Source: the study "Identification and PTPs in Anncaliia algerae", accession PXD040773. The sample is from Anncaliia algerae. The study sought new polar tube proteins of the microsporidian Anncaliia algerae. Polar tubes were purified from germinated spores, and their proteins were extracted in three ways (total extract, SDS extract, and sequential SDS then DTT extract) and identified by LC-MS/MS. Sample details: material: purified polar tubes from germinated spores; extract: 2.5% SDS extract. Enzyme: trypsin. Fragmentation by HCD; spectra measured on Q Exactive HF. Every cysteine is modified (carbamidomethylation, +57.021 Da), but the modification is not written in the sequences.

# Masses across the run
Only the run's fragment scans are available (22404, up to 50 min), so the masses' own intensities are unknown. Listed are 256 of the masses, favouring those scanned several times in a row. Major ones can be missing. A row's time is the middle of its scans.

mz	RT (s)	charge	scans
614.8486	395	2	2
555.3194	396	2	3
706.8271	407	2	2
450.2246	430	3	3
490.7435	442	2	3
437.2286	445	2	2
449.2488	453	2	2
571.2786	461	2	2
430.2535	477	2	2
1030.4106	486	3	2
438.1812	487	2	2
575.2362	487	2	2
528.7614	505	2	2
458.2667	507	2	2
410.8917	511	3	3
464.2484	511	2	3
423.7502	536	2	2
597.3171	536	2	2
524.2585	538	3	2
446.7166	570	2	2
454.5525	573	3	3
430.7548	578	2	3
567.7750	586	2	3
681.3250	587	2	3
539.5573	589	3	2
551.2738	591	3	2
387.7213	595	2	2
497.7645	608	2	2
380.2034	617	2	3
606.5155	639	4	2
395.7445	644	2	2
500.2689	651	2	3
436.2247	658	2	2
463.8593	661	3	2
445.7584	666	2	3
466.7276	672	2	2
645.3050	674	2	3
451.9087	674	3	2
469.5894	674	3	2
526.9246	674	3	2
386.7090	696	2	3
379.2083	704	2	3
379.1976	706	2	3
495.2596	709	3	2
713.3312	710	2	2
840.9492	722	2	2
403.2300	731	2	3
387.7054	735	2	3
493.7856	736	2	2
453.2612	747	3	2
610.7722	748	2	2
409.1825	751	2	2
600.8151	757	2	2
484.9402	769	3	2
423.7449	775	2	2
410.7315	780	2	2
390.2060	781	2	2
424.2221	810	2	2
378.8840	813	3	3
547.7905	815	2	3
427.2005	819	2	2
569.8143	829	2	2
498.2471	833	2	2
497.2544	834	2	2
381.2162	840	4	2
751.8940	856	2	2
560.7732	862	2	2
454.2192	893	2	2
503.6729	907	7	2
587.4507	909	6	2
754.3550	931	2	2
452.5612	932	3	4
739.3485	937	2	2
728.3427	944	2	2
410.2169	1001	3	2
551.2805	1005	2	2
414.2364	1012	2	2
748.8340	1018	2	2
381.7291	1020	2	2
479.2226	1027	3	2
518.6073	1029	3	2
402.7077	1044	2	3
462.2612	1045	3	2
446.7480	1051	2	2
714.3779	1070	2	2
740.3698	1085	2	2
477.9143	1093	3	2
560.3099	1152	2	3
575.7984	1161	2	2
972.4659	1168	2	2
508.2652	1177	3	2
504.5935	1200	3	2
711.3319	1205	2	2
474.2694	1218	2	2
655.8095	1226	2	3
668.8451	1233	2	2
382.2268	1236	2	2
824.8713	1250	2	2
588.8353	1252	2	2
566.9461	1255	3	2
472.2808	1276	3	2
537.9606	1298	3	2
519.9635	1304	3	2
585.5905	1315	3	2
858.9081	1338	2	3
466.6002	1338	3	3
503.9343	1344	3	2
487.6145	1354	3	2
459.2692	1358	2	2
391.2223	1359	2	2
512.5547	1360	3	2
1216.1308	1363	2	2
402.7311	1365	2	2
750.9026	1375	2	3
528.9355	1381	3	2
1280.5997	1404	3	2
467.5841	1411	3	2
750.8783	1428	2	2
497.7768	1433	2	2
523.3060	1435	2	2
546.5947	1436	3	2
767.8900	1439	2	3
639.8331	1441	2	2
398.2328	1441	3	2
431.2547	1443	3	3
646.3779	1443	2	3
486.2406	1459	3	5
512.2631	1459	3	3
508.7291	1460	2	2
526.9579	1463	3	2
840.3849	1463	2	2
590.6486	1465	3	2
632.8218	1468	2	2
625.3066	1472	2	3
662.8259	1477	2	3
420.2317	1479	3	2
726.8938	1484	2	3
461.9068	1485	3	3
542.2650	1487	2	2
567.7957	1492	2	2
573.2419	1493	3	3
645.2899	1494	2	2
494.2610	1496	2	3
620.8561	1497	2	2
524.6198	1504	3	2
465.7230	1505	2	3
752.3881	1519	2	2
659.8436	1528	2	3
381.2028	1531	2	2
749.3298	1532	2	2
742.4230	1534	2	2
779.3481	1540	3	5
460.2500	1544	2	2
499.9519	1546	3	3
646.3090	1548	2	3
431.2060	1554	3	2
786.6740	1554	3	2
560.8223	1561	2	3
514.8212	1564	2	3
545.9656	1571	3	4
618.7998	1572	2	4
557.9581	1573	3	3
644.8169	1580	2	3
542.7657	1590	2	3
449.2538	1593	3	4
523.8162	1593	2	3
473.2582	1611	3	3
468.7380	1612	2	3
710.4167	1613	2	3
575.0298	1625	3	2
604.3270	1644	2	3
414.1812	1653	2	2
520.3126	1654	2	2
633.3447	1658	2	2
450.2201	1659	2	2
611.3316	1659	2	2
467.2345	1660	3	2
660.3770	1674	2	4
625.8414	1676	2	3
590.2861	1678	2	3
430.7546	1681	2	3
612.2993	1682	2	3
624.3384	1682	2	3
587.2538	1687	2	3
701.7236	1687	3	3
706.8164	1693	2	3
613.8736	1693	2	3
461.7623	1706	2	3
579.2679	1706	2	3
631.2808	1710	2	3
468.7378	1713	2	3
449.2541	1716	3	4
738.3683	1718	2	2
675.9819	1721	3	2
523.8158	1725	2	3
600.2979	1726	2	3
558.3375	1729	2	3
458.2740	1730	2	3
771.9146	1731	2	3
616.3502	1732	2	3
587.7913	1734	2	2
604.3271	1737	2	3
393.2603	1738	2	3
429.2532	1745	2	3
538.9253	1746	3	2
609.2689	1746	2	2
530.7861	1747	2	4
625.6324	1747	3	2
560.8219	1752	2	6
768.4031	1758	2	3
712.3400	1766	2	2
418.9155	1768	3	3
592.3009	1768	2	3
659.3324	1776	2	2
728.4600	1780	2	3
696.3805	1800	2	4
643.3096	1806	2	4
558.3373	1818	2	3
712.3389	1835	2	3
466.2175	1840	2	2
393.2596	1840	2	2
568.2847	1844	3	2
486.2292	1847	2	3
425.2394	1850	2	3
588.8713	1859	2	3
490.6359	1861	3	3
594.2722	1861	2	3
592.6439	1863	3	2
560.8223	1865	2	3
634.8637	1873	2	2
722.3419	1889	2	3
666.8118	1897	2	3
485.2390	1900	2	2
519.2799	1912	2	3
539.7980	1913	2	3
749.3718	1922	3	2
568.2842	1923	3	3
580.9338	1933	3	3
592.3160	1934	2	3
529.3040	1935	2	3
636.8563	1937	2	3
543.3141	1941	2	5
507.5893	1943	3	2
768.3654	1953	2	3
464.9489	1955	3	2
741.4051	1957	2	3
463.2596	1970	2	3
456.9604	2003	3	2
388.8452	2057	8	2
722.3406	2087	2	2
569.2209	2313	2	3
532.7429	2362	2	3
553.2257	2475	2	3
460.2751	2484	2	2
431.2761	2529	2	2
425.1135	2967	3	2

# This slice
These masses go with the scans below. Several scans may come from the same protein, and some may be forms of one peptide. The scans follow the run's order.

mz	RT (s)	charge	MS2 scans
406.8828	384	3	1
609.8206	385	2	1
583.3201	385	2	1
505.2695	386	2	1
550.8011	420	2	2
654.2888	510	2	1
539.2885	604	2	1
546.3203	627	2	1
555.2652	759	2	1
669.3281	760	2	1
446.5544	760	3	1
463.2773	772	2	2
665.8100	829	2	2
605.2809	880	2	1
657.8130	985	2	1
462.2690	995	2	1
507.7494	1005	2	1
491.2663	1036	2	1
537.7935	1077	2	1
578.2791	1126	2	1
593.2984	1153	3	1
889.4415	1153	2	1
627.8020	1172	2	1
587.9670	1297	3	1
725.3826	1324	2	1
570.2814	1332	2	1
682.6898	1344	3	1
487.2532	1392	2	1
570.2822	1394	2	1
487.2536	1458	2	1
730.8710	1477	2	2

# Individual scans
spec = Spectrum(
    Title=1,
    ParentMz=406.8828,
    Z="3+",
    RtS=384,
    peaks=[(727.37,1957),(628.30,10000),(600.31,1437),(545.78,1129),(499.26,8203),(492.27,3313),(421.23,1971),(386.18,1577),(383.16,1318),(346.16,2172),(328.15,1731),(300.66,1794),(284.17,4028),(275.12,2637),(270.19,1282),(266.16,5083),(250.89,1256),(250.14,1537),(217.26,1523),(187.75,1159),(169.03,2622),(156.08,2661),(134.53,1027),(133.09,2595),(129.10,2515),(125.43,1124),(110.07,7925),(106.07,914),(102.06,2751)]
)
Fragment ions: 628.30 = b5; 499.26 = b4; 110.07 = Imm-H; 266.16 = y2-18; 284.17 = y2; 492.27 = y4; 102.06 = Imm-E; 275.12 = internal-HH; 129.10 = y1-18; 346.16 = internal-AHH; 421.23 = y3; 727.37 = b6; 250.14 = b4^2+; 600.31 = a5; 270.19 = b2
Candidate peptides:
1. IRNDEVAHHK, probability 0.99

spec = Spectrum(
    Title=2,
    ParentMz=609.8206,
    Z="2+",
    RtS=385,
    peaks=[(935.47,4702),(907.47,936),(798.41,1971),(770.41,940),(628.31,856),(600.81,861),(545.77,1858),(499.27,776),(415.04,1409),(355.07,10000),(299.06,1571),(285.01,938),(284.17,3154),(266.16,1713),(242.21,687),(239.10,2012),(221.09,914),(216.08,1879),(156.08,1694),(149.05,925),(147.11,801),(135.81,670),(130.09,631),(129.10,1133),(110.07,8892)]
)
The same neutral mass as scan 1, at another charge and at about the same time. The peaks in common include scan 1's b4, b5 and y2.
Fragment ions: 110.07 = Imm-H; 935.47 = b8; 284.17 = y2; 798.41 = b7; 266.16 = y2-18; 129.10 = y1-18; 628.31 = b5; 147.11 = y1; 499.27 = b4; 130.09 = y1-17
Candidate peptides:
1. IRNDEVAHHK, probability 0.99

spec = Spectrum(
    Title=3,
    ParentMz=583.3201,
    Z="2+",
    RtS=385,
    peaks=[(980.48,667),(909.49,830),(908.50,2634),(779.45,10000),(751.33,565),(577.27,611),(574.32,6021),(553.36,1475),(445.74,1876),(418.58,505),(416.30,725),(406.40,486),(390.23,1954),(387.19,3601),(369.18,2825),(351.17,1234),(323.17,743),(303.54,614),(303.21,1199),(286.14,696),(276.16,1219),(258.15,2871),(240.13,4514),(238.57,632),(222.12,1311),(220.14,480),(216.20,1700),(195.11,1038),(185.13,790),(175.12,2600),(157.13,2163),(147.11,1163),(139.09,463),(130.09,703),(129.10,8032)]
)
Fragment ions: 779.45 = y6; 574.32 = prec-18^2+; 240.13 = b2-18; 387.19 = b3; 258.15 = b2; 369.18 = b3-18; 908.50 = y7; 175.12 = y1; 390.23 = y6^2+; 445.74 = y7-18^2+; 553.36 = y4; 303.21 = y2; 416.30 = y3
Candidate peptides:
1. EKEPEHIKR, probability 0.99

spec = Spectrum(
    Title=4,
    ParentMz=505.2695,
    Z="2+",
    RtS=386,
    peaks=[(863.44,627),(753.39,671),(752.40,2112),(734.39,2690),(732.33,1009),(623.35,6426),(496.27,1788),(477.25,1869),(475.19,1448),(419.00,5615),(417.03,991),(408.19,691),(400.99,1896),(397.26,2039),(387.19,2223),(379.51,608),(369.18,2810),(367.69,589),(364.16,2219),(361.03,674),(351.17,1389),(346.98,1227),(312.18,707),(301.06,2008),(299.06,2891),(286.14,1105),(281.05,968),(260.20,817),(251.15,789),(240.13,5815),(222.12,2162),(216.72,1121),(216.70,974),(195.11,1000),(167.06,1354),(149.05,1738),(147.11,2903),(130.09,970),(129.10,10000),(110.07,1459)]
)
Against scan 3, this peptide measures about 156.10 Da lighter. Shared peaks include that scan's b3. Moved by the same mass, divided by the ion's charge: that scan's y2 to 147.11 (y1 here), y3 to 260.20 (y2 here), y4 to 397.26 (y3 here), y6 to 623.35 (y5 here), y6^2+ to 312.18 (y5^2+ here).
Fragment ions: 129.10 = y1-18; 623.35 = y5; 240.13 = b2-18; 147.11 = y1; 369.18 = b3-18; 734.39 = y6-18; 387.19 = b3; 364.16 = internal-PEH; 752.40 = y6; 397.26 = y3; 477.25 = internal-PEHI; 496.27 = prec-18^2+; 110.07 = Imm-H; 732.33 = b6-18; 130.09 = y1-17; 260.20 = y2; 251.15 = internal-HI; 312.18 = y5^2+; 367.69 = y6-18^2+
Candidate peptides:
1. EKEPEHIK, probability 0.85

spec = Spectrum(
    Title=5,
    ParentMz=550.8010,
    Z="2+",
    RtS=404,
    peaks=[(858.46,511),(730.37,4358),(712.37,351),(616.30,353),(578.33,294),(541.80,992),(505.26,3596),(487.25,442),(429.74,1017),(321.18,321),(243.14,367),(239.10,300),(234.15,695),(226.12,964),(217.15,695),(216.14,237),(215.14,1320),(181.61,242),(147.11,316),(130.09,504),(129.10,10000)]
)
Fragment ions: 129.10 = y1-18; 730.37 = y7; 505.26 = y5; 215.14 = a2; 429.74 = y8^2+; 541.80 = prec-18^2+; 226.12 = internal-PQ; 234.15 = y2; 858.46 = y8; 130.09 = y1-17; 487.25 = y5-18; 243.14 = b2; 616.30 = y6-17; 712.37 = y7-18; 321.18 = y3; 147.11 = y1; 578.33 = b5-18
Candidate peptides:
1. ELKPQPSSSK, probability 0.95

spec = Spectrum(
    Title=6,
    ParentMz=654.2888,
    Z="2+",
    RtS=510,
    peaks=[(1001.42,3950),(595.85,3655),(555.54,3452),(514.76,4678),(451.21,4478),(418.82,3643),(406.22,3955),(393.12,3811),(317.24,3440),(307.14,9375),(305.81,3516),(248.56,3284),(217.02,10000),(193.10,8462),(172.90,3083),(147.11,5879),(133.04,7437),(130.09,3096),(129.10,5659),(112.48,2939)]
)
Fragment ions: 307.14 = y2; 193.10 = a2; 133.04 = Imm-C(cam); 147.11 = y1; 129.10 = y1-18; 451.21 = y7^2+; 406.22 = y3; 1001.42 = b9; 130.09 = y1-17
Candidate peptides:
1. GYGEHETQVCK, probability 0.85

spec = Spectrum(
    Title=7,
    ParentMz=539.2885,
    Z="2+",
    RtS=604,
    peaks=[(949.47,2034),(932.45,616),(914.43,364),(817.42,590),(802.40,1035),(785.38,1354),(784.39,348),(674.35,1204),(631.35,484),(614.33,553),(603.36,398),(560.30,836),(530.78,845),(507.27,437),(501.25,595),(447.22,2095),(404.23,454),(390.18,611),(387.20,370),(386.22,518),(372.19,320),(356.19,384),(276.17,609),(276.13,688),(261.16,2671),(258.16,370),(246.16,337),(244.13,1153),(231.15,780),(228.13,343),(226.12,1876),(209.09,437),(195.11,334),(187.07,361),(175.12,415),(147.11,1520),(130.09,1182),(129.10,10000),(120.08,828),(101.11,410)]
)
Fragment ions: 129.10 = y1-18; 261.16 = y2; 447.22 = y4; 949.47 = y8; 147.11 = y1; 785.38 = y7-17; 674.35 = y6; 130.09 = y1-17; 244.13 = y2-17; 802.40 = y7; 530.78 = prec-17^2+; 560.30 = y5; 120.08 = Imm-F; 276.13 = internal-FQ; 932.45 = y8-17; 390.18 = internal-FQN; 276.17 = b2; 501.25 = b4-17; 817.42 = b7; 614.33 = b5-17; 386.22 = b3-18; 631.35 = b5; 404.23 = b3; 101.11 = a1; 603.36 = a5; 356.19 = internal-QNI; 258.16 = b2-18; 387.20 = b3-17; 914.43 = b8-17; 187.07 = internal-GE; 784.39 = y7-18; 228.13 = internal-NI; 372.19 = y3-18
Candidate peptides:
1. KFQNIGENK, probability 0.99

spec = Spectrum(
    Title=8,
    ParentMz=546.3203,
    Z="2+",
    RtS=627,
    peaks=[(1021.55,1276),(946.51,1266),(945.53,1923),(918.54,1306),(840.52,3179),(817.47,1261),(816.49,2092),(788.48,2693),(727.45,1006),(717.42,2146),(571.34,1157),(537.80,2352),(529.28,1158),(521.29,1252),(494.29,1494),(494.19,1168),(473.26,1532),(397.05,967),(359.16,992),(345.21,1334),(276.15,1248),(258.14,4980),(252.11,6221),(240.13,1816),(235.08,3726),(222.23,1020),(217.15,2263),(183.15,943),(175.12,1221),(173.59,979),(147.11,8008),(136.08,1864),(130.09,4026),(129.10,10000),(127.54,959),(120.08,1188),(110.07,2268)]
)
Fragment ions: 129.10 = y1-18; 147.11 = y1; 252.11 = b2; 258.14 = y2-18; 130.09 = y1-17; 235.08 = b2-17; 840.52 = y7; 537.80 = prec-17^2+; 110.07 = Imm-H; 717.42 = b6; 816.49 = b7; 945.53 = b8; 473.26 = b8^2+; 521.29 = b4; 276.15 = y2; 571.34 = y5; 727.45 = y6
Candidate peptides:
1. NHLRPVVEK, probability 0.99

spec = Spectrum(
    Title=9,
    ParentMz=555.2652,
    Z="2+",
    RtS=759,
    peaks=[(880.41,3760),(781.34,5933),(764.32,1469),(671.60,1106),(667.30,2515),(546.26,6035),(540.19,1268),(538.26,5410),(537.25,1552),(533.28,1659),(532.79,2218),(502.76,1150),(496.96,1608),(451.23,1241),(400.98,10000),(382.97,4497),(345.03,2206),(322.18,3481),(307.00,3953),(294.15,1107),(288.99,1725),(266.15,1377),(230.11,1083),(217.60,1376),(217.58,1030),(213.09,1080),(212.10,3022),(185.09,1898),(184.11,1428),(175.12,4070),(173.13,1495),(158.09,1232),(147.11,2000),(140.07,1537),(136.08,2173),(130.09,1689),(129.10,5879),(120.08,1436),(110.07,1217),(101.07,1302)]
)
Fragment ions: 546.26 = prec-18^2+; 781.34 = y6; 538.26 = y4; 175.12 = y1; 880.41 = y7; 322.18 = y2; 212.10 = b2-18; 667.30 = y5; 764.32 = y6-17; 120.08 = Imm-F; 101.07 = a1; 451.23 = y3; 158.09 = y1-17; 230.11 = b2; 213.09 = b2-17
Candidate peptides:
1. QTVNESEFR, probability 0.99

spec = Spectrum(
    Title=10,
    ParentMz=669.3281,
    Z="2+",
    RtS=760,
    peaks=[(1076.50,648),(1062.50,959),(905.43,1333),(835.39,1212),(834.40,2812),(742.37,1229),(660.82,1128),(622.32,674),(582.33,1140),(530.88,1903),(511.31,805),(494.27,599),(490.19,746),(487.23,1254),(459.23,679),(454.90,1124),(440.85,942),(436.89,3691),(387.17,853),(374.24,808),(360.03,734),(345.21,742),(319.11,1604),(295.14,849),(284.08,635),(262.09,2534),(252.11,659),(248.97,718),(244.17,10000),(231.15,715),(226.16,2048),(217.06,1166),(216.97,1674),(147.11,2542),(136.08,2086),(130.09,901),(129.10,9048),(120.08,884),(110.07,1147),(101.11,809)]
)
Fragment ions: 244.17 = y2; 129.10 = y1-18; 834.40 = y7; 147.11 = y1; 136.08 = Imm-Y; 226.16 = y2-18; 487.23 = b4-17; 660.82 = prec-17^2+; 1062.50 = y9; 130.09 = y1-17; 120.08 = Imm-F; 101.11 = a1; 490.19 = internal-PDNY; 345.21 = y3; 622.32 = y5
Candidate peptides:
1. KFNNPDNYTPK, probability 0.99

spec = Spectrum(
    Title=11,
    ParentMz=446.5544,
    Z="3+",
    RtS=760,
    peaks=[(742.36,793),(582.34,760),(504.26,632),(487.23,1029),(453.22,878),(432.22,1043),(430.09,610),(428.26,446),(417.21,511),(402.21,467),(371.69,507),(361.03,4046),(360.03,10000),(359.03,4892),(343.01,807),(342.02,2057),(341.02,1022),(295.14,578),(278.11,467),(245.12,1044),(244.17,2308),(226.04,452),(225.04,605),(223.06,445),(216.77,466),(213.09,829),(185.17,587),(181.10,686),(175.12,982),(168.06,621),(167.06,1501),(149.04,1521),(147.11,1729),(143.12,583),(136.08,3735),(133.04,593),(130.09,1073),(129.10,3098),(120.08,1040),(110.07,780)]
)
Fragment ions: 136.08 = Imm-Y; 129.10 = y1-18; 244.17 = y2; 147.11 = y1; 130.09 = y1-17; 120.08 = Imm-F; 487.23 = b4-17; 504.26 = b4
Candidate peptides:
1. KFNNPDNYTPK, probability 0.90

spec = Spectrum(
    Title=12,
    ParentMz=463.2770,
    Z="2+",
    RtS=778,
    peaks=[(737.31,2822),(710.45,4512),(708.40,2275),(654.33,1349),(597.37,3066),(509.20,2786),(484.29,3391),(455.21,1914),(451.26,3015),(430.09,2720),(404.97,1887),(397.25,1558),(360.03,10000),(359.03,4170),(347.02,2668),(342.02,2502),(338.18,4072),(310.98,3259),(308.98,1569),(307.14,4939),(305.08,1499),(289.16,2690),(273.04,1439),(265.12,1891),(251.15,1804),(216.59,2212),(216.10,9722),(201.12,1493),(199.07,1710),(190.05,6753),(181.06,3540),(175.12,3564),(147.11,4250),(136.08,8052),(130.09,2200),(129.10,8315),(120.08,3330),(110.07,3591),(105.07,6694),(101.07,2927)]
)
Fragment ions: 216.10 = b2; 129.10 = y1-18; 710.45 = y6; 147.11 = y1; 338.18 = internal-ISH; 110.07 = Imm-H; 484.29 = y4; 597.37 = y5; 451.26 = internal-IISH; 101.07 = Imm-Q; 130.09 = y1-17; 199.07 = b2-17; 397.25 = y3
Candidate peptides:
1. SQIISHLK, probability 0.90

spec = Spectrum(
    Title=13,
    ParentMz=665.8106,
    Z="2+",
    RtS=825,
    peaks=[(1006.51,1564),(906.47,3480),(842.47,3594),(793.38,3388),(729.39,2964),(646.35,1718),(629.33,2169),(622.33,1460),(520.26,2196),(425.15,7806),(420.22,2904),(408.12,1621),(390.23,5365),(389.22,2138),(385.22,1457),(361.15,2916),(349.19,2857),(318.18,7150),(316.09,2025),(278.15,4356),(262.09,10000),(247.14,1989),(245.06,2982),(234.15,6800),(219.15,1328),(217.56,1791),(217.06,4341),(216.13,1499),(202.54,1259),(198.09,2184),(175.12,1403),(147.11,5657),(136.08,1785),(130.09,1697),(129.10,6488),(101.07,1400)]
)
Fragment ions: 262.09 = b2; 425.15 = b3; 234.15 = y2; 129.10 = y1-18; 147.11 = y1; 390.23 = y4; 842.47 = y8-64; 906.47 = y8; 793.38 = y7; 245.06 = b2-17; 729.39 = y7-64; 361.15 = b3-64; 198.09 = b2-64; 629.33 = y6-17; 136.08 = Imm-Y; 646.35 = y6; 130.09 = y1-17; 408.12 = b3-17; 216.13 = y2-18; 101.07 = Imm-Q
Candidate peptides:
1. M[Oxidation]NYLM[Oxidation]QQGVSK, probability 0.99

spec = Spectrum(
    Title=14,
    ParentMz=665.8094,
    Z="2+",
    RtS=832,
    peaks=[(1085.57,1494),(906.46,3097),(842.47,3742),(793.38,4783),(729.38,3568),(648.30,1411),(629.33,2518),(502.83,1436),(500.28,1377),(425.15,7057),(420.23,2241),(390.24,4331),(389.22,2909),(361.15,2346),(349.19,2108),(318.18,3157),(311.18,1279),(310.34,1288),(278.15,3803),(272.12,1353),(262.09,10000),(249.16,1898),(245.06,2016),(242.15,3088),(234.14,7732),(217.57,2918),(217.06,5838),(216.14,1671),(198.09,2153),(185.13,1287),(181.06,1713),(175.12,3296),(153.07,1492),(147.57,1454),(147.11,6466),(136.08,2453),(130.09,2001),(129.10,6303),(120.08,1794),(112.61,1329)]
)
Same precursor as scan 13 and at about the same time. Shared peaks include that scan's b2, b3, y1, y2, y4, y7 and y8.
Fragment ions: 262.09 = b2; 234.14 = y2; 425.15 = b3; 147.11 = y1; 129.10 = y1-18; 793.38 = y7; 390.24 = y4; 842.47 = y8-64; 906.46 = y8; 629.33 = y6-17; 136.08 = Imm-Y; 361.15 = b3-64; 198.09 = b2-64; 245.06 = b2-17; 130.09 = y1-17; 216.14 = y2-18; 500.28 = y5-18
Candidate peptides:
1. M[Oxidation]NYLM[Oxidation]QQGVSK, probability 0.99

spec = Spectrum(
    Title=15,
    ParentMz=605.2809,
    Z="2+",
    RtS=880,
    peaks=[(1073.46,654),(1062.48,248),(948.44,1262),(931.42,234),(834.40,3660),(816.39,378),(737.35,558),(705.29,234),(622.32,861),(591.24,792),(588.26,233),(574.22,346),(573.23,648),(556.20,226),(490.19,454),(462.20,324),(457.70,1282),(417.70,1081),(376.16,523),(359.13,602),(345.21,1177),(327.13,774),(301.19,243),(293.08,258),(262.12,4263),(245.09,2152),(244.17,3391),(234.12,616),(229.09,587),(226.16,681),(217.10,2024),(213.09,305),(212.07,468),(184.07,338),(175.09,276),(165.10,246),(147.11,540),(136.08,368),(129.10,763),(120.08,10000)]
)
Compared with scan 11, the neutral mass is about 128.09 Da lighter. The peaks in common include scan 11's y1 and y2. Shifted by that mass: scan 11's b4 to 376.16 (b3 here).
Fragment ions: 120.08 = Imm-F; 262.12 = b2; 834.40 = y7; 244.17 = y2; 245.09 = b2-17; 948.44 = y8; 345.21 = y3; 417.70 = y7^2+; 622.32 = y5; 591.24 = internal-PDNYT; 327.13 = internal-NPD; 129.10 = y1-18; 226.16 = y2-18; 234.12 = a2; 359.13 = b3-17; 229.09 = internal-NN; 737.35 = y6; 147.11 = y1; 376.16 = b3; 490.19 = internal-PDNY; 816.39 = y7-18; 136.08 = Imm-Y; 213.09 = internal-PD; 1062.48 = y9; 931.42 = y8-17
Candidate peptides:
1. FNNPDNYTPK, probability 0.99

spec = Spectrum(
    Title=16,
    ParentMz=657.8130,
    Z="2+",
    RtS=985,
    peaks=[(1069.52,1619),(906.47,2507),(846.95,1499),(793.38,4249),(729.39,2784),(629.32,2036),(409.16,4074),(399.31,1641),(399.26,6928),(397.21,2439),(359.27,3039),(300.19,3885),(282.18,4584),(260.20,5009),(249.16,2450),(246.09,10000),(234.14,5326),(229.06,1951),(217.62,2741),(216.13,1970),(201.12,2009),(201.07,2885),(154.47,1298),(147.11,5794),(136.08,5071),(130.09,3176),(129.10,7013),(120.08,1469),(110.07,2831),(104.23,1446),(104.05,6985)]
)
Compared with scan 14, this peptide measures about 15.99 Da lighter. Recurring here: that scan's y1, y2, y7 and y8. Moved by the same mass: scan 14's b2 to 246.09, b3 to 409.16.
Fragment ions: 246.09 = b2; 129.10 = y1-18; 104.05 = Imm-M; 147.11 = y1; 234.14 = y2; 136.08 = Imm-Y; 793.38 = y7; 409.16 = b3; 130.09 = y1-17; 729.39 = y7-64; 906.47 = y8; 629.32 = y6-17; 216.13 = y2-18; 229.06 = b2-17; 1069.52 = y9
Candidate peptides:
1. MNYLM[Oxidation]QQGVSK, probability 0.99

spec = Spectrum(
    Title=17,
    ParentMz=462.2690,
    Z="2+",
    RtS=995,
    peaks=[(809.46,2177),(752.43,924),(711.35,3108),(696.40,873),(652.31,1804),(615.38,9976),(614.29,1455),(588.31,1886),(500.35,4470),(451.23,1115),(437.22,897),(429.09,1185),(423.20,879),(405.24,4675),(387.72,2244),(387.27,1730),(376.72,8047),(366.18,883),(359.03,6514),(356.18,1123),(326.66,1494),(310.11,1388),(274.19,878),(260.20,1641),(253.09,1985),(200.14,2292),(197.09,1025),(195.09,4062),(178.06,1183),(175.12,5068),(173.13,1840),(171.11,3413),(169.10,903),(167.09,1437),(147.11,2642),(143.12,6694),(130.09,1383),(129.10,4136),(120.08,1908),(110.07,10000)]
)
Fragment ions: 110.07 = Imm-H; 129.10 = y1-18; 147.11 = y1; 200.14 = a2; 260.20 = y2; 130.09 = y1-17; 696.40 = y6
Candidate peptides:
1. NIAHLDIK, probability 0.55

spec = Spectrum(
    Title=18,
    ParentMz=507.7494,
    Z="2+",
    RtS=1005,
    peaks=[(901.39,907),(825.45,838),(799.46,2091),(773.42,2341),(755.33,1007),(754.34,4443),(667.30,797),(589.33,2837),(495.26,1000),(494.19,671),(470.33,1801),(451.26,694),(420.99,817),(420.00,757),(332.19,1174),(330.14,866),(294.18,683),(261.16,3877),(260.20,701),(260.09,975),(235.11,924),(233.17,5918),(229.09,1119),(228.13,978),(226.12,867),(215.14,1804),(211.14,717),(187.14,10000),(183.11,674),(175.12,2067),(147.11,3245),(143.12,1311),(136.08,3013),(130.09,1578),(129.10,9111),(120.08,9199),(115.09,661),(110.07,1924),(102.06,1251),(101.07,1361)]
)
Fragment ions: 120.08 = Imm-F; 129.10 = y1-18; 233.17 = a2; 754.34 = b7; 261.16 = b2; 147.11 = y1; 136.08 = Imm-Y; 130.09 = y1-17; 332.19 = y3; 495.26 = y4; 260.09 = internal-SGD; 235.11 = internal-FS; 901.39 = y8; 667.30 = y6
Candidate peptides:
1. LFSGDYANK, probability 0.99

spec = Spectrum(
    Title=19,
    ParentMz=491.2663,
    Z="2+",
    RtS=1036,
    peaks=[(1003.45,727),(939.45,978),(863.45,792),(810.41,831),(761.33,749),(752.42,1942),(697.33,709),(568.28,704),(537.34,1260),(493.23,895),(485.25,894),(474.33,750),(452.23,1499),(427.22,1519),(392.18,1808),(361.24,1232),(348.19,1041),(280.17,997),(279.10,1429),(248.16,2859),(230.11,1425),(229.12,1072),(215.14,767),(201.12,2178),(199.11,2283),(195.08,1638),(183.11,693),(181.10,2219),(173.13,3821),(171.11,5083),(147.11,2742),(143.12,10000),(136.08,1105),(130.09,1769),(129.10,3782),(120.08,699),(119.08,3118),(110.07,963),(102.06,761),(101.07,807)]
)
Fragment ions: 129.10 = y1-18; 248.16 = y2; 147.11 = y1; 752.42 = y6; 392.18 = internal-DYL; 130.09 = y1-17; 230.11 = b2; 361.24 = y3; 136.08 = Imm-Y; 101.07 = Imm-Q; 863.45 = y7-17; 474.33 = y4
Candidate peptides:
1. TQDYLITK, probability 0.99

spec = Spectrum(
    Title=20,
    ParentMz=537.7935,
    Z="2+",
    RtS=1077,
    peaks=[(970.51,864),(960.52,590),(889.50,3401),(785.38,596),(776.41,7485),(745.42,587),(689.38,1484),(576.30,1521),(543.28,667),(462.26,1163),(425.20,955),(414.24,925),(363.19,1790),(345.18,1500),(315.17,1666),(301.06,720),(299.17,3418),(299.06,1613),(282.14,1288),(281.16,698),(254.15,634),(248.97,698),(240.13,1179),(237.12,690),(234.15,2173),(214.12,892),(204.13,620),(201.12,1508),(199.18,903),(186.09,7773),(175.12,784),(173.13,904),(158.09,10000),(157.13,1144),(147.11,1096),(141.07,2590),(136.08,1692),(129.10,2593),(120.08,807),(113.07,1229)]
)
Fragment ions: 158.09 = a2; 186.09 = b2; 776.41 = y7; 299.17 = b3; 889.50 = y8; 129.10 = y1-18; 234.15 = y2; 363.19 = y3; 315.17 = internal-SLN; 576.30 = y5; 201.12 = internal-IS; 345.18 = y3-18; 689.38 = y6; 282.14 = b3-17; 462.26 = y4; 147.11 = y1; 414.24 = internal-SLNV; 173.13 = internal-IS-28; 214.12 = internal-NV; 281.16 = b3-18
Candidate peptides:
1. NAISLNVESK, probability 0.99

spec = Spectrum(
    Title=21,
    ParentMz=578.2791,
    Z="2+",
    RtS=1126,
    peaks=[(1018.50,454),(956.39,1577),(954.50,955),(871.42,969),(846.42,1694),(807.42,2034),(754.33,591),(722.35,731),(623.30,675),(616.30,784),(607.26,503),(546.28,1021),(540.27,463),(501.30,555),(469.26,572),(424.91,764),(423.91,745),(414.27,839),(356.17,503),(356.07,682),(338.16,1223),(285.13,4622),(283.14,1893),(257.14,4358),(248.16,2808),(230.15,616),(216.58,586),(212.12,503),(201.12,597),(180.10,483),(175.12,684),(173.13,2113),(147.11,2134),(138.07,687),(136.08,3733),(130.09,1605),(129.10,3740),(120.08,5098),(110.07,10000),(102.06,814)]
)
Fragment ions: 110.07 = Imm-H; 120.08 = Imm-F; 285.13 = b2; 257.14 = a2; 129.10 = y1-18; 136.08 = Imm-Y; 248.16 = y2; 147.11 = y1; 807.42 = y7-64; 130.09 = y1-17; 338.16 = b3-18; 546.28 = prec-64^2+; 871.42 = y7; 954.50 = y8-64; 102.06 = Imm-E; 230.15 = y2-18; 469.26 = b4; 356.17 = b3; 540.27 = y4; 1018.50 = y8
Candidate peptides:
1. HFALM[Oxidation]YETK, probability 0.99

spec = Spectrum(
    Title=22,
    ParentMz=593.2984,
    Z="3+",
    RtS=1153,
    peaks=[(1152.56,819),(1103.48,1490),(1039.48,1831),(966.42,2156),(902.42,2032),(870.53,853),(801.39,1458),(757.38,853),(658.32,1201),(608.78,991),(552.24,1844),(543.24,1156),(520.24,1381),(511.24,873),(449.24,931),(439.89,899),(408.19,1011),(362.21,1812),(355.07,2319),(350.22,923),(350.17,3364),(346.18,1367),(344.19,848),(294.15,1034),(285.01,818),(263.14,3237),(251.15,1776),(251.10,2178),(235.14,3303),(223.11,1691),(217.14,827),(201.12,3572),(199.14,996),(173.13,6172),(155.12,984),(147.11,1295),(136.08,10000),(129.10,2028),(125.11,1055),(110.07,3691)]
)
Fragment ions: 136.08 = Imm-Y; 173.13 = a2; 110.07 = Imm-H; 201.12 = b2; 350.17 = internal-SYV; 235.14 = internal-YV-28; 263.14 = internal-YV; 251.10 = internal-SY; 966.42 = y8; 902.42 = y8-64; 129.10 = y1-18; 552.24 = y9^2+; 1039.48 = y9-64; 362.21 = internal-YVV; 251.15 = internal-LH; 223.11 = internal-SY-28; 1103.48 = y9; 520.24 = y9-64^2+; 346.18 = b3-18; 147.11 = y1; 658.32 = y11^2+; 543.24 = y9-18^2+; 294.15 = y2; 408.19 = y3; 199.14 = internal-VV; 608.78 = y10^2+; 449.24 = internal-SYVV; 350.22 = internal-VLH; 344.19 = y3-64; 1152.56 = y10-64
Candidate peptides:
1. LSYVVLHTEAQENM[Oxidation]K, probability 0.99

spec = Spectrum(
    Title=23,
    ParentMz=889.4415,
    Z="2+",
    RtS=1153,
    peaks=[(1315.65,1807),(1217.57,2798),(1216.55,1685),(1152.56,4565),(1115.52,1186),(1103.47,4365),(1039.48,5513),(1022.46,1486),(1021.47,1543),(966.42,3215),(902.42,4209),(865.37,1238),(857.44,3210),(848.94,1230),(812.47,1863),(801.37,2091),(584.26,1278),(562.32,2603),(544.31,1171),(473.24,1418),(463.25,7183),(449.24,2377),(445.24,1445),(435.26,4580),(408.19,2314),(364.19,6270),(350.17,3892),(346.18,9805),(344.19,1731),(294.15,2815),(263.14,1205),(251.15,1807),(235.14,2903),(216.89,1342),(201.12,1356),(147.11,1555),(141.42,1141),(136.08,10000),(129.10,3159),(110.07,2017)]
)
The same neutral mass as scan 22, in a different charge state and at about the same time. Shared peaks include scan 22's b2, y1, y2, y3, y8 and y9.
Fragment ions: 136.08 = Imm-Y; 346.18 = b3-18; 463.25 = b4; 364.19 = b3; 1039.48 = y9-64; 435.26 = a4; 1152.56 = y10-64; 1103.47 = y9; 902.42 = y8-64; 350.17 = internal-SYV; 966.42 = y8; 129.10 = y1-18; 235.14 = internal-YV-28; 294.15 = y2; 562.32 = b5; 449.24 = internal-SYVV; 408.19 = y3; 801.37 = y7-64; 110.07 = Imm-H; 812.47 = b7; 251.15 = internal-LH; 1315.65 = y11; 344.19 = y3-64; 1216.55 = y10; 147.11 = y1; 445.24 = b4-18; 201.12 = b2; 865.37 = y7; 263.14 = internal-YV; 544.31 = b5-18
Candidate peptides:
1. LSYVVLHTEAQENM[Oxidation]K, probability 0.99

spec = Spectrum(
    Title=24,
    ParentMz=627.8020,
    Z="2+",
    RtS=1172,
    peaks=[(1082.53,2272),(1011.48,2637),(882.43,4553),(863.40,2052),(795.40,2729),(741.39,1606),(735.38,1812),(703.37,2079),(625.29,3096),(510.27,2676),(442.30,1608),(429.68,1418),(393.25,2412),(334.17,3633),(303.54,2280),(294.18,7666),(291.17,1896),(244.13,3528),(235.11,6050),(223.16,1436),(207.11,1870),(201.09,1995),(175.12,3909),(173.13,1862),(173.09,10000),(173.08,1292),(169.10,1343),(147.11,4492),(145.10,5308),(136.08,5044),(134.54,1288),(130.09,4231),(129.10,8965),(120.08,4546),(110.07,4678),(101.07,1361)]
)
Fragment ions: 173.09 = b2; 145.10 = a2; 882.43 = y8; 120.08 = Imm-F; 175.12 = y1; 244.13 = b3; 625.29 = y5; 795.40 = y7; 510.27 = y4; 1011.48 = y9; 1082.53 = y10
Candidate peptides:
1. TAAESGIDFTSR, probability 0.99

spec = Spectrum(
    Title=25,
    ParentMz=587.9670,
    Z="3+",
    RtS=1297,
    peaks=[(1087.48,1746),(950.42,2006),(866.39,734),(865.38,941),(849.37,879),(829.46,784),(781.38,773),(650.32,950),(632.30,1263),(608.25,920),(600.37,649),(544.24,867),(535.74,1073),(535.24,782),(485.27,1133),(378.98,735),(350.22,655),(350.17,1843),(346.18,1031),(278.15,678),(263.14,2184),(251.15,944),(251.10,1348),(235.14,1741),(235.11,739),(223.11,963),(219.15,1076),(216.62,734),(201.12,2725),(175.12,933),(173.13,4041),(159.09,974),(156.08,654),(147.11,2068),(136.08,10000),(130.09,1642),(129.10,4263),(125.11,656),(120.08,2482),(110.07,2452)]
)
Compared with scan 23, this peptide measures about 15.99 Da lighter. Shared peaks include scan 23's b2 and y1. Moved by the same mass: that scan's y2 to 278.15, y8 to 950.42, y9 to 1087.48.
Fragment ions: 136.08 = Imm-Y; 129.10 = y1-18; 173.13 = a2; 201.12 = b2; 110.07 = Imm-H; 263.14 = internal-YV; 147.11 = y1; 950.42 = y8; 1087.48 = y9; 235.14 = internal-YV-28; 130.09 = y1-17; 251.10 = internal-SY; 346.18 = b3-18; 223.11 = internal-SY-28; 650.32 = y11^2+; 251.15 = internal-LH; 544.24 = y9^2+; 535.24 = y9-18^2+; 781.38 = y13^2+; 278.15 = y2; 350.22 = internal-VLH
Candidate peptides:
1. LSYVVLHTEAQENMK, probability 0.99

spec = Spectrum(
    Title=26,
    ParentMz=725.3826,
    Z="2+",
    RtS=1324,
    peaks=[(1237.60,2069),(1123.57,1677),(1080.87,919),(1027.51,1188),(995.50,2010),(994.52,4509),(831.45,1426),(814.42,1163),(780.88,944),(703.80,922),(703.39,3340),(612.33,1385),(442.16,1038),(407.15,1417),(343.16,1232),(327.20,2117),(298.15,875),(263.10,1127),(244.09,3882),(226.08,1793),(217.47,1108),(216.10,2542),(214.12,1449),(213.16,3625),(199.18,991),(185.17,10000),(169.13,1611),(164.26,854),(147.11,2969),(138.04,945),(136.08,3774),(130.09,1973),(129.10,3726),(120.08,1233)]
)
Fragment ions: 185.17 = a2; 994.52 = y8; 244.09 = internal-NE; 136.08 = Imm-Y; 129.10 = y1-18; 213.16 = b2; 703.39 = y6; 147.11 = y1; 216.10 = internal-TN; 327.20 = b3; 1237.60 = y10; 130.09 = y1-17; 226.08 = internal-NE-18; 1123.57 = y9; 214.12 = internal-VN; 831.45 = y7; 407.15 = internal-NEY; 343.16 = internal-VNE; 814.42 = y7-17
Candidate peptides:
1. LVNEYQTNDIIK, probability 0.99

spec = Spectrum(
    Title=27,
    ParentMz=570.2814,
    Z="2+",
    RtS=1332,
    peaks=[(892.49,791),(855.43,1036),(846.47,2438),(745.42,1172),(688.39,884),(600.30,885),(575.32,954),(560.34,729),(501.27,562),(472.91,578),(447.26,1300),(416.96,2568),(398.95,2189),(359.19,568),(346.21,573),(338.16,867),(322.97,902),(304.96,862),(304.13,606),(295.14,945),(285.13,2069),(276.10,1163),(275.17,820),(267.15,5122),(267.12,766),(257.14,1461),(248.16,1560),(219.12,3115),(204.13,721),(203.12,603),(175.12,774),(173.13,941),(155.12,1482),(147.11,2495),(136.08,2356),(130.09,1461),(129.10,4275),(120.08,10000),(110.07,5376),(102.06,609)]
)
Relative to scan 21, the neutral mass is about 16.00 Da lighter. Recurring here: that scan's b2, y1 and y2. Moved by the same mass: scan 21's y7 to 855.43.
Fragment ions: 120.08 = Imm-F; 110.07 = Imm-H; 129.10 = y1-18; 147.11 = y1; 136.08 = Imm-Y; 285.13 = b2; 248.16 = y2; 130.09 = y1-17; 257.14 = a2; 855.43 = y7; 600.30 = b5; 338.16 = b3-18; 102.06 = Imm-E; 359.19 = y3-18
Candidate peptides:
1. HFALMYETK, probability 0.98

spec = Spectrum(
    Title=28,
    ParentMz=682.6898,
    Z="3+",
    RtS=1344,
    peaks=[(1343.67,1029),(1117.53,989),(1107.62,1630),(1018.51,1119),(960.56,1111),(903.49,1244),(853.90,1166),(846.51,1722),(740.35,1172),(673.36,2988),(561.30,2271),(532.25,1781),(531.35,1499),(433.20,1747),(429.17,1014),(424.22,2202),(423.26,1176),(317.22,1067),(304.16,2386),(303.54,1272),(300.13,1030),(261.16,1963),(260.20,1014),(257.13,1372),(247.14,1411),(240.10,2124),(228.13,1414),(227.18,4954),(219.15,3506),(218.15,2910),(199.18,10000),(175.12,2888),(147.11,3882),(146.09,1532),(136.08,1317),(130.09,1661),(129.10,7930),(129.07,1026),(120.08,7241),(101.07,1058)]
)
Fragment ions: 199.18 = a2; 227.18 = b2; 175.12 = y1; 304.16 = y2; 561.30 = y4; 433.20 = y3; 903.49 = y7; 853.90 = y14^2+; 1018.51 = y8; 101.07 = Imm-Q; 300.13 = internal-NNA; 429.17 = internal-NNAE
Candidate peptides:
1. IIINNAELM[Oxidation]DQTIKEER, probability 0.99

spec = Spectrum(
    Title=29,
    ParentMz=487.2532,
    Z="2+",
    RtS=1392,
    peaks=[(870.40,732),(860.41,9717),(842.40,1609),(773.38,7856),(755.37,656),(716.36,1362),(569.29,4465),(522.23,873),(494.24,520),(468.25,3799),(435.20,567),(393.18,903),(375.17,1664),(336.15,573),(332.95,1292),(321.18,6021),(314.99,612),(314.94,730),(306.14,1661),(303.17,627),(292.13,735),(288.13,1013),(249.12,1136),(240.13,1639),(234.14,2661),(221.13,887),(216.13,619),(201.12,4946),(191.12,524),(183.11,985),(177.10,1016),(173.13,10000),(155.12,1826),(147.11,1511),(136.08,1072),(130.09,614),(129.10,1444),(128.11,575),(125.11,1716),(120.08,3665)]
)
Fragment ions: 173.13 = a2; 860.41 = y8; 773.38 = y7; 321.18 = y3; 201.12 = b2; 569.29 = y5; 468.25 = y4; 120.08 = Imm-F; 234.14 = y2; 306.14 = internal-GFT; 240.13 = b3-18; 842.40 = y8-18; 147.11 = y1; 129.10 = y1-18; 716.36 = y6; 249.12 = internal-FT; 288.13 = internal-GFT-18; 183.11 = b2-18; 393.18 = internal-SGFT; 221.13 = internal-FT-28; 292.13 = internal-SGF; 755.37 = y7-18; 303.17 = y3-18; 216.13 = y2-18; 130.09 = y1-17; 336.15 = internal-TFS
Candidate peptides:
1. LSGFTFSSK, probability 0.99

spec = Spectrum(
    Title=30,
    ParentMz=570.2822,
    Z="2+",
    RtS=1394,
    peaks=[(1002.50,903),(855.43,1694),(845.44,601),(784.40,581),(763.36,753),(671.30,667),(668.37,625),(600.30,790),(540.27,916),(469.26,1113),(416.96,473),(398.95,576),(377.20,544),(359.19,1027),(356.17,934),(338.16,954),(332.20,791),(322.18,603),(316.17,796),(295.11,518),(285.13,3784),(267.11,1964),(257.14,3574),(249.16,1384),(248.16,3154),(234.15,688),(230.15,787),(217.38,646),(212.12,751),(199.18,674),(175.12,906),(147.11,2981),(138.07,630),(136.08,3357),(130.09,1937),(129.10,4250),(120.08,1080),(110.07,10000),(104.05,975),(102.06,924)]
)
Same precursor as scan 27. Shared peaks include scan 27's b2, b5, y1, y2 and y7.
Fragment ions: 110.07 = Imm-H; 129.10 = y1-18; 285.13 = b2; 257.14 = a2; 136.08 = Imm-Y; 248.16 = y2; 147.11 = y1; 267.11 = internal-MY-28; 130.09 = y1-17; 855.43 = y7; 469.26 = b4; 120.08 = Imm-F; 359.19 = y3-18; 104.05 = Imm-M; 338.16 = b3-18; 356.17 = b3; 102.06 = Imm-E; 540.27 = y4; 1002.50 = y8; 316.17 = internal-ALM; 332.20 = internal-FAL; 600.30 = b5; 230.15 = y2-18; 763.36 = b6; 377.20 = y3; 295.11 = internal-MY
Candidate peptides:
1. HFALMYETK, probability 0.99

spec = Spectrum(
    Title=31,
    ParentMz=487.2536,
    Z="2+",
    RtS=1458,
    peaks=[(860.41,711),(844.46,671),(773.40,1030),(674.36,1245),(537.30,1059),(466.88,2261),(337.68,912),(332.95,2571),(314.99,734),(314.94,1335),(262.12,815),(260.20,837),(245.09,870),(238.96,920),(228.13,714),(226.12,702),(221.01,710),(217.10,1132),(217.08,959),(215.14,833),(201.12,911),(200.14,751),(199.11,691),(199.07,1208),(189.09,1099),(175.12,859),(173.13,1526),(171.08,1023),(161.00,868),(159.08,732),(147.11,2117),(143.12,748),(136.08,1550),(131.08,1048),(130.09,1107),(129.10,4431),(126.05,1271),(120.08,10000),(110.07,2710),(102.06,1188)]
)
Same precursor as scan 29. The peaks in common include that scan's b2, y1, y7 and y8.
Fragment ions: 120.08 = Imm-F; 129.10 = y1-18; 147.11 = y1; 173.13 = a2; 130.09 = y1-17; 773.40 = y7; 201.12 = b2; 860.41 = y8
Candidate peptides:
1. LSGFTFSSK, probability 0.90

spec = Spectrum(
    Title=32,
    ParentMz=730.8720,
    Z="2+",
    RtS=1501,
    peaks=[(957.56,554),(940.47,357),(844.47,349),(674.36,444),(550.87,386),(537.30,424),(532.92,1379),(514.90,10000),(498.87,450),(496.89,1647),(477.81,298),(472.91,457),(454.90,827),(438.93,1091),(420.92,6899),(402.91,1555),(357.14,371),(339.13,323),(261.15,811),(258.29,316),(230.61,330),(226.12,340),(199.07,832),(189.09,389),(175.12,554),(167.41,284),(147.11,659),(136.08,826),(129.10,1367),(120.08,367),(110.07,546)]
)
Fragment ions: 129.10 = y1-18; 199.07 = b2-18; 136.08 = Imm-Y; 261.15 = y2; 147.11 = y1; 957.56 = y8; 110.07 = Imm-H; 674.36 = y5; 537.30 = y4; 189.09 = a2; 357.14 = b4-18; 844.47 = y7
Candidate peptides:
1. ESASELAVHYLNK, probability 0.99

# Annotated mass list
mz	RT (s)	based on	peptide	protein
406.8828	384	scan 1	IRNDEVAHHK	Uncharacterized protein (A0A059F4P1)
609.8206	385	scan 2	IRNDEVAHHK	Uncharacterized protein (A0A059F4P1)
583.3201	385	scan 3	EKEPEHIKR	Uncharacterized protein (A0A059F2D1)
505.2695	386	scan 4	EKEPEHIK	Uncharacterized protein (A0A059F2D1)
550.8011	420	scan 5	ELKPQPSSSK	Uncharacterized protein (A0A059F2D1)
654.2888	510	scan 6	GYGEHETQVCK	Signal recognition particle receptor subunit alpha homolog (A0A059EX92)
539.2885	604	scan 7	KFQNIGENK	Uncharacterized protein (A0A059F4P1)
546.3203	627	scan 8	NHLRPVVEK	Uncharacterized protein (A0A059F3Z8)
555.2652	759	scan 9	QTVNESEFR	Signal recognition particle receptor subunit alpha homolog (A0A059EX92)
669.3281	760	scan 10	KFNNPDNYTPK	Uncharacterized protein (A0A059F4P1)
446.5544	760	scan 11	KFNNPDNYTPK	Uncharacterized protein (A0A059F4P1)
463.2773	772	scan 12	SQIISHLK	T-complex protein 1, delta subunit (A0A059F5L4)
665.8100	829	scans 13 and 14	M[Oxidation]NYLM[Oxidation]QQGVSK	T-complex protein 1, delta subunit (A0A059F5L4)
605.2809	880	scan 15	FNNPDNYTPK	Uncharacterized protein (A0A059F4P1)
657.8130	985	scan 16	MNYLM[Oxidation]QQGVSK	T-complex protein 1, delta subunit (A0A059F5L4)
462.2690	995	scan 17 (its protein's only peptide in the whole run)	NIAHLDIK (uncertain)	Serine/threonine protein kinase (A0A059EZM0), if the peptide is right (rests on one peptide)
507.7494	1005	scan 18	LFSGDYANK	Uncharacterized protein (A0A059F3Z8)
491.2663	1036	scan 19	TQDYLITK	Uncharacterized protein (A0A059EYM2)
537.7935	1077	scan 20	NAISLNVESK	Uncharacterized protein (A0A059F4P1)
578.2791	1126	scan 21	HFALM[Oxidation]YETK	Uncharacterized protein (A0A059F4P1)
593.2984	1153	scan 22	LSYVVLHTEAQENM[Oxidation]K	GOLD domain-containing protein (A0A059F2F6)
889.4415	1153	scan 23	LSYVVLHTEAQENM[Oxidation]K	GOLD domain-containing protein (A0A059F2F6)
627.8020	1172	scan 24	TAAESGIDFTSR	Trehalase (A0A059EVY6)
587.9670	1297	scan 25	LSYVVLHTEAQENMK	GOLD domain-containing protein (A0A059F2F6)
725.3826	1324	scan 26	LVNEYQTNDIIK	Uncharacterized protein (A0A059EYM2)
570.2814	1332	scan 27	HFALMYETK	Uncharacterized protein (A0A059F4P1)
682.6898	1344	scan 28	IIINNAELM[Oxidation]DQTIKEER	T-complex protein 1, delta subunit (A0A059F5L4)
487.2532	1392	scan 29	LSGFTFSSK	Uncharacterized protein (A0A059F4P1)
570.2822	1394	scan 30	HFALMYETK	Uncharacterized protein (A0A059F4P1)
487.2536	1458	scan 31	LSGFTFSSK	Uncharacterized protein (A0A059F4P1)
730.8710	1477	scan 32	ESASELAVHYLNK	T-complex protein 1, delta subunit (A0A059F5L4)

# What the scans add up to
- Scans 1, 2, 7, 10, 11, 15, 20, 21, 27, 29, 30 and 31: 7 peptides of Uncharacterized protein (H312_00432, A0A059F4P1). These scans cover residues 49-59, 142-151, 164-172, 245-254, 267-275 and 288-296 of its 319 residues.
- Scans 3, 4 and 5: 3 peptides of Uncharacterized protein (H312_01110, A0A059F2D1). These scans cover residues 128-137 and 156-164 of its 623 residues.
- Scans 6 and 9: 2 peptides of Signal recognition particle receptor subunit alpha homolog (H312_03243, A0A059EX92). These scans cover residues 186-194 and 293-303 of its 433 residues.
- Scans 8 and 18: 2 peptides of Uncharacterized protein (H312_00892, A0A059F3Z8). These scans cover residues 475-483 and 645-653 of its 691 residues.
- Scans 12, 13, 14, 16, 28 and 32: 4 peptides of T-complex protein 1, delta subunit (H312_00312, A0A059F5L4). These scans cover residues 100-118, 291-307 and 334-346 of its 548 residues.
- Scans 19 and 26: 2 peptides of Uncharacterized protein (H312_02789, A0A059EYM2). These scans cover residues 96-107 and 384-391 of its 407 residues.